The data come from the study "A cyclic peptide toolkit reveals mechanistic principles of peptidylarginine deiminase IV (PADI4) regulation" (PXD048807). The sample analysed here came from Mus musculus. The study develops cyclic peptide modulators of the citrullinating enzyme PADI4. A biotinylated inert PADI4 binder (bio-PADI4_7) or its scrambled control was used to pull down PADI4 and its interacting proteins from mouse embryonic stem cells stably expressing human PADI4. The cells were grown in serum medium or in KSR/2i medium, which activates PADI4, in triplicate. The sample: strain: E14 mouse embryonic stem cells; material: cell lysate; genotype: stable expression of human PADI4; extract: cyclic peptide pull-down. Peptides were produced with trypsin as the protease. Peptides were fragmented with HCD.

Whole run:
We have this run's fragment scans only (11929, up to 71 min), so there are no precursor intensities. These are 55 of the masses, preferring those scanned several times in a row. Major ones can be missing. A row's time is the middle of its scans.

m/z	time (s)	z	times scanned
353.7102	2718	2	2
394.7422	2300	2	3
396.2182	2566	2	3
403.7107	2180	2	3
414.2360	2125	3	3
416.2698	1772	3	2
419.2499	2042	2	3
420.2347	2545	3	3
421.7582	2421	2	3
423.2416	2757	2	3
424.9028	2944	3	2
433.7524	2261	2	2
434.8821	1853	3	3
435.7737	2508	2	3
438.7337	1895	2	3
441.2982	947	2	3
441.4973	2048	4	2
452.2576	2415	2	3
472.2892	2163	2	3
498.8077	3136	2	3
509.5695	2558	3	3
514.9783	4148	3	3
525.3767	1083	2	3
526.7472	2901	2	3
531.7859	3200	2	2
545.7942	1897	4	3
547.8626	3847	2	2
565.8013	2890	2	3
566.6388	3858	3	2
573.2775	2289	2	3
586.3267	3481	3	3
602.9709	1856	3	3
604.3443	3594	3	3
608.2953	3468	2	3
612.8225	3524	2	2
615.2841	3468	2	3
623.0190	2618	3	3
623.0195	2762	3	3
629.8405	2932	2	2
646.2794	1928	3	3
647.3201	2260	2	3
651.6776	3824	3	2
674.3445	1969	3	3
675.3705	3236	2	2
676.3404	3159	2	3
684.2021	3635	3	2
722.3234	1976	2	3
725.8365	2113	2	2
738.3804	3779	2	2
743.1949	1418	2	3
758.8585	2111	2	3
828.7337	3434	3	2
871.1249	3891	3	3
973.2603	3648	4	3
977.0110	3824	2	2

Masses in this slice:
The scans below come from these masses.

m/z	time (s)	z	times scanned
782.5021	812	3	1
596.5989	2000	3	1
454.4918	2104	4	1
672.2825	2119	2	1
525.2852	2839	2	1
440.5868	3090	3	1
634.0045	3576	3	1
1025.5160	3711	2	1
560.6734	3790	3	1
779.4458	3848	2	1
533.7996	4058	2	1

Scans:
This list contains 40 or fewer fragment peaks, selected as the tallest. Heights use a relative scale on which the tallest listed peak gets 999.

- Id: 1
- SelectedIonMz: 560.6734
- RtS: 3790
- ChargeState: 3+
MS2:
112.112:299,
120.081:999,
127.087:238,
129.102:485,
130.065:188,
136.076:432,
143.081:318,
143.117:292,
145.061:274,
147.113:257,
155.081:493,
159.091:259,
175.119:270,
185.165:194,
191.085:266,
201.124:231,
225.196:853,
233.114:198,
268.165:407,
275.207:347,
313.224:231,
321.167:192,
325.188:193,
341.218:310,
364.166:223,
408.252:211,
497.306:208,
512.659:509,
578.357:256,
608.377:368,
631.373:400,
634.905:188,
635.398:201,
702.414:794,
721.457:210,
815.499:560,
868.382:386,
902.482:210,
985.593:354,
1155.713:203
Peaks accounted for: 147.113 is y1 +K; 275.207 is y2 +K; 631.373 is y5 +LQD; 702.414 is y6 +A; 815.499 is y7 +I; 408.252 is y7++; 985.593 is y9 +GI; 1155.713 is y11 +GL; 578.357 is y11++; 634.905 is y12++ +I; 145.061 is b2 +SG; 129.102 is y1-H2O; 268.165 is PGL internal; 325.188 is GPGL internal; 341.218 is GLIG internal
Call: SGPGLIGLGIIALQDKK (confidence 99%)

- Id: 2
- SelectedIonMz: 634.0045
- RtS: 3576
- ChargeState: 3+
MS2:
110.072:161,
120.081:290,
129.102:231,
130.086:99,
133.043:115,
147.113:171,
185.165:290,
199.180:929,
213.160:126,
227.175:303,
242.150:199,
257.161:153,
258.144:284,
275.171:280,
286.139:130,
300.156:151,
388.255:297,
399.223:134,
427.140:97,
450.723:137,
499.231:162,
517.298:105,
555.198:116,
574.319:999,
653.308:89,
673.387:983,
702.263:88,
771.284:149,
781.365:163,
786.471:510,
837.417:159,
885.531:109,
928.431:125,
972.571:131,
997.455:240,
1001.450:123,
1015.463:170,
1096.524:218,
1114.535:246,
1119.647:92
Peaks accounted for: 147.113 is y1 +K; 275.171 is y2 +Q; 388.255 is y3 +L; 517.298 is y4 +E; 574.319 is y5 +G; 673.387 is y6 +V; 786.471 is y7 +I; 885.531 is y8 +V; 972.571 is y9 +S; 1119.647 is y10 +F; 837.417 is y14++; 227.175 is b2 +LL; 653.308 is b5 +C[+57.0215]EH; 781.365 is b6 +Q; 928.431 is b7 +F; 1015.463 is b8 +S; 1114.535 is b9 +V; 129.102 is y1-H2O; 130.086 is y1-NH3; 257.161 is y2-H2O; 258.144 is y2-NH3; 997.455 is b8-H2O; 499.231 is b8-H2O++; 1096.524 is b9-H2O; 199.180 is a2; 185.165 is VI-CO internal; 213.160 is VI internal; 242.150 is LQ internal; 286.139 is VGE internal; 300.156 is GEL internal; 399.223 is IVGE internal; 427.140 is C[+57.0215]EH internal; 555.198 is C[+57.0215]EHQ internal; 110.072 is Imm-H; 120.081 is Imm-F; 133.043 is Imm-C(cam)
Call: LLC[+57.0215]EHQFSVIVGELQK (confidence 99%)

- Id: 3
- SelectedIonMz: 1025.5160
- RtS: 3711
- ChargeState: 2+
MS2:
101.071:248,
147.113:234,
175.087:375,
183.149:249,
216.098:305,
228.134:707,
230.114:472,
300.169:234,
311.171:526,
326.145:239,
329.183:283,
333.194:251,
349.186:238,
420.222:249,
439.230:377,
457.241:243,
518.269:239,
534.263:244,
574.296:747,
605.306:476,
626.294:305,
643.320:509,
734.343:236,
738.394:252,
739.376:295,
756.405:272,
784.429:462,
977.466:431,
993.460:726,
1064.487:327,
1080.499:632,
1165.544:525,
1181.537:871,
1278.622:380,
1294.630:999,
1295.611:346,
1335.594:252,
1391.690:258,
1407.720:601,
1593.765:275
Peaks accounted for: nothing assigned
Call: no reliable match

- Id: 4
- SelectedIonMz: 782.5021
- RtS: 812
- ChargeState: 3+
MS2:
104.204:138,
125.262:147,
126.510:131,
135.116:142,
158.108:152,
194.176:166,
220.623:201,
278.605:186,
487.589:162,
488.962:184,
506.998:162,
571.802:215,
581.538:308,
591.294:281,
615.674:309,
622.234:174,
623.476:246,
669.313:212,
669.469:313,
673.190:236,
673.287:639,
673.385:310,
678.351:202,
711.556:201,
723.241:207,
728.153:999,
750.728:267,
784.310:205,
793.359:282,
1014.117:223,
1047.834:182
Peaks accounted for: nothing assigned
Call: no peptide assigned

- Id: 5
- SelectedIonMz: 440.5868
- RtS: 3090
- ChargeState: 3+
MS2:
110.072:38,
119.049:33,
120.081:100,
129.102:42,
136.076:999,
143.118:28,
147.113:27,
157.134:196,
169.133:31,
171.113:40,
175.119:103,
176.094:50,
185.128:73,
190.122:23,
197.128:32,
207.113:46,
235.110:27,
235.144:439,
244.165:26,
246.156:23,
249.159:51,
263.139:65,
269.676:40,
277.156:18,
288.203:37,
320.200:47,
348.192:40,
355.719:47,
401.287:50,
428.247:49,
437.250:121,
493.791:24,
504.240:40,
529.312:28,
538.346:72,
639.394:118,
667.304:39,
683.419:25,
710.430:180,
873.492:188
Peaks accounted for: 175.119 is y1 +R; 288.203 is y2 +I; 401.287 is y3 +L; 538.346 is y4 +H; 269.676 is y4++; 639.394 is y5 +T; 320.200 is y5++; 710.430 is y6 +A; 355.719 is y6++; 873.492 is y7 +Y; 437.250 is y7++; 493.791 is y8++ +L; 529.312 is y9++ +A; 263.139 is b2 +YV; 428.247 is y7-H2O++; 235.144 is a2; 143.118 is VA-CO internal; 157.134 is AL-CO internal; 171.113 is VA internal; 185.128 is AL internal; 249.159 is LY-CO internal; 277.156 is LY internal; 348.192 is ALY internal; 110.072 is Imm-H; 136.076 is Imm-Y
Call: YVALYATHLIR (confidence 99%)

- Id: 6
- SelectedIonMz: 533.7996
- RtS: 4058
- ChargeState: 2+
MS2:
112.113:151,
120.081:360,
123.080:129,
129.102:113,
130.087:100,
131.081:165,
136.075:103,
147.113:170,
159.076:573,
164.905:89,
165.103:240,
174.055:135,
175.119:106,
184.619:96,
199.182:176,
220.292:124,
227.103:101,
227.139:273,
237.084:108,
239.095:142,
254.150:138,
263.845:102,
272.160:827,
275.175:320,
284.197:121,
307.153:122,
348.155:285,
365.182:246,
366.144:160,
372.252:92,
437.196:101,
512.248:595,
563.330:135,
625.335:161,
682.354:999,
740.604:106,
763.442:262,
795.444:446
Peaks accounted for: 147.113 is y1 +K; 365.182 is y2 +W[+31.9898]; 512.248 is y3 +F; 625.335 is y4 +I; 682.354 is y5 +G; 795.444 is y6 +L; 159.076 is b2 +TG; 272.160 is b3 +L; 129.102 is y1-H2O; 130.087 is y1-NH3; 348.155 is y2-NH3; 254.150 is b3-H2O; 131.081 is a2; 284.197 is GLL internal; 366.144 is FW[+31.9898] internal; 120.081 is Imm-F
Call: TGLLGIFW[+31.9898]K (confidence 90%)

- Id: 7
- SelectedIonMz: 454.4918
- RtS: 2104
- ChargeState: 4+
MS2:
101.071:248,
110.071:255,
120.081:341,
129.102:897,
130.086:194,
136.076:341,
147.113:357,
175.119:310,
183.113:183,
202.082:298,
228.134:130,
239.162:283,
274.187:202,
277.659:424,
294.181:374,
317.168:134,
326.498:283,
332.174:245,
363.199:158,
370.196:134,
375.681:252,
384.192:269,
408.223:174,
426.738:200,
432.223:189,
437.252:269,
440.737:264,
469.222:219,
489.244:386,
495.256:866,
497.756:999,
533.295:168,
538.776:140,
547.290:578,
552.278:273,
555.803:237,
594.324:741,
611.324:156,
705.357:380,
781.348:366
Peaks accounted for: 147.113 is y1 +K; 294.181 is y2 +F; 408.223 is y3 +N; 495.256 is y4 +S; 594.324 is y5 +V; 384.192 is b7++; 440.737 is b8++ +L; 497.756 is b9++ +N; 332.174 is b9+++; 547.290 is b10++ +V; 611.324 is b11++ +Q; 129.102 is y1-H2O; 130.086 is y1-NH3; 705.357 is y6-NH3; 375.681 is b7-NH3++; 432.223 is b8-NH3++; 489.244 is b9-NH3++; 538.776 is b10-NH3++; 202.082 is SN internal; 228.134 is LN internal; 101.071 is Imm-Q; 110.071 is Imm-H; 120.081 is Imm-F
Call: KNKGDSHLNVQVSNFK (confidence 99%)

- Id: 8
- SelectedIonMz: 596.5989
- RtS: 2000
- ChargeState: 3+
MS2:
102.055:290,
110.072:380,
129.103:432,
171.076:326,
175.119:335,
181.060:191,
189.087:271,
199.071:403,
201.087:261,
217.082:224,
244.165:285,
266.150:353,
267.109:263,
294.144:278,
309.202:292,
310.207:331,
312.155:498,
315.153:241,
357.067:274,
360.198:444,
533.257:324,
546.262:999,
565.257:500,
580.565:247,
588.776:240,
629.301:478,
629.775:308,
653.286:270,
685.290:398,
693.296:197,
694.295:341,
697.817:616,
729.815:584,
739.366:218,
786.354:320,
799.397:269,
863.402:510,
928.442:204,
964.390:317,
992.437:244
Peaks accounted for: 175.119 is y1 +R; 360.198 is y3 +GQ; 546.262 is y5 +GE; 693.296 is y6 +M[+15.9949]; 863.402 is y8 +GL; 992.437 is y9 +E; 565.257 is y10++ +H; 629.775 is y11++ +E; 694.295 is y12++ +E; 729.815 is y13++ +A; 786.354 is y14++ +L; 217.082 is b2 +ES; 629.301 is y6-CH4SO; 799.397 is y8-CH4SO; 928.442 is y9-CH4SO; 533.257 is y10-CH4SO++; 685.290 is y12-H2O++; 697.817 is y13-CH4SO++; 199.071 is b2-H2O; 312.155 is b3-H2O; 964.390 is b9-H2O; 102.055 is a1; 189.087 is a2; 201.087 is AE internal; 267.109 is EH internal; 110.072 is Imm-H
Call: ESLAEEHEGLM[+15.9949]GEGQR (confidence 99%)

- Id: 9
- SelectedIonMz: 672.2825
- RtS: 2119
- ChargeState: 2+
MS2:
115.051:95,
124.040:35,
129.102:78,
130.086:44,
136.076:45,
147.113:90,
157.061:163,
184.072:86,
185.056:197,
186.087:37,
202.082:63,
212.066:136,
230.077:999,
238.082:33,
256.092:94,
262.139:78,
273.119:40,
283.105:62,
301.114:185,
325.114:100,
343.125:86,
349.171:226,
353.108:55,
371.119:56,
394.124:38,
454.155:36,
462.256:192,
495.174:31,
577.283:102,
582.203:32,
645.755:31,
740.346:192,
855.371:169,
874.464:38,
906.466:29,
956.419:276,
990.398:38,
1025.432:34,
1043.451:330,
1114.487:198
Peaks accounted for: 147.113 is y1 +K; 262.139 is y2 +D; 349.171 is y3 +S; 462.256 is y4 +L; 577.283 is y5 +D; 740.346 is y6 +Y; 855.371 is y7 +D; 956.419 is y8 +T; 1043.451 is y9 +S; 1114.487 is y10 +A; 230.077 is b2 +NN[+0.9840]; 301.114 is b3 +A; 129.102 is y1-H2O; 130.086 is y1-NH3; 1025.432 is y9-H2O; 212.066 is b2-H2O; 283.105 is b3-H2O; 371.119 is b4-NH3; 202.082 is a2; 273.119 is a3; 394.124 is DYD internal; 495.174 is TDYD internal; 136.076 is Imm-Y
Call: NN[+0.9840]ASTDYDLSDK (confidence 70%) or N[+0.9840]NASTDYDLSDK (confidence 30%)
Positional isomers that this scan does not fully resolve.

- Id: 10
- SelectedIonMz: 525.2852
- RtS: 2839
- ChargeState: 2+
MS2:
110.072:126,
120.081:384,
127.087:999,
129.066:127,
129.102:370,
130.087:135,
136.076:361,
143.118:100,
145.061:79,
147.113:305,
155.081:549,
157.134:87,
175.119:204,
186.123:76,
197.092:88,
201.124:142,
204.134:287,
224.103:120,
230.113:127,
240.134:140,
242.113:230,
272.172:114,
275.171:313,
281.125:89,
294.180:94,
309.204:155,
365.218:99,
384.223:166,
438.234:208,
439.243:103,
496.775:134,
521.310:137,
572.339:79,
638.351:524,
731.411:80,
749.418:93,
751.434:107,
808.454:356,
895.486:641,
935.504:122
Peaks accounted for: 147.113 is y1 +K; 204.134 is y2 +G; 275.171 is y3 +A; 438.234 is y4 +Y; 638.351 is y6 +LS; 751.434 is y7 +L; 808.454 is y8 +G; 895.486 is y9 +S; 496.775 is y10++ +P; 155.081 is b2 +GP; 242.113 is b3 +S; 129.102 is y1-H2O; 130.087 is y1-NH3; 186.123 is y2-H2O; 439.243 is y9-H2O++; 224.103 is b3-H2O; 281.125 is b4-H2O; 127.087 is a2; 129.066 is AG internal; 145.061 is SG internal; 201.124 is LS internal; 136.076 is Imm-Y
Call: GPSGLLSYAGK (confidence 99%)

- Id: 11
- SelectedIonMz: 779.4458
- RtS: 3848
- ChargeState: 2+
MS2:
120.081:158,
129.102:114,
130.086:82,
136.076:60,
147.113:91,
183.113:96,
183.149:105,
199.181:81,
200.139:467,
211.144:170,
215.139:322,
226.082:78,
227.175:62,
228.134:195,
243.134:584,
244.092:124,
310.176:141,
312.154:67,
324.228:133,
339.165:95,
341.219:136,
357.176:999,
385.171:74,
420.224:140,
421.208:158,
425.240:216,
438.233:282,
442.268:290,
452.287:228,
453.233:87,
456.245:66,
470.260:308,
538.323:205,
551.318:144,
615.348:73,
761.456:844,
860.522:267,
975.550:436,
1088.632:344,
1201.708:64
Peaks accounted for: 147.113 is y1 +K; 310.176 is y2 +Y; 438.233 is y3 +Q; 551.318 is y4 +I; 761.456 is y6 +PL; 860.522 is y7 +V; 975.550 is y8 +D; 1088.632 is y9 +I; 1201.708 is y10 +L; 243.134 is b2 +LE; 357.176 is b3 +N; 470.260 is b4 +L; 129.102 is y1-H2O; 130.086 is y1-NH3; 420.224 is y3-H2O; 421.208 is y3-NH3; 339.165 is b3-H2O; 453.233 is b4-NH3; 215.139 is a2; 442.268 is a4; 183.149 is PL-CO internal; 199.181 is LI-CO internal; 200.139 is NL-CO internal; 211.144 is PL internal; 226.082 is EN-H2O internal; 227.175 is LI internal; 228.134 is NL internal; 244.092 is EN internal; 312.154 is DVP internal; 324.228 is PLI internal; 341.219 is NLI internal; 425.240 is IDVP internal; 452.287 is PLIQ internal; 456.245 is NLID internal; 615.348 is PLIQY internal; 136.076 is Imm-Y
Call: LENLIDVPLIQYK (confidence 99%)

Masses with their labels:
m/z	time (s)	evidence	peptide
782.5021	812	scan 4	not assigned
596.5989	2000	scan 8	ESLAEEHEGLM[+15.9949]GEGQR
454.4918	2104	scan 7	KNKGDSHLNVQVSNFK
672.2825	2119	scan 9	NN[+0.9840]ASTDYDLSDK (site uncertain)
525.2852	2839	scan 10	GPSGLLSYAGK
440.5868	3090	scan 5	YVALYATHLIR
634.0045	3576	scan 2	LLC[+57.0215]EHQFSVIVGELQK
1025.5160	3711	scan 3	not assigned
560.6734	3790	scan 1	SGPGLIGLGIIALQDKK
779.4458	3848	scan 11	LENLIDVPLIQYK
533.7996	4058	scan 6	TGLLGIFW[+31.9898]K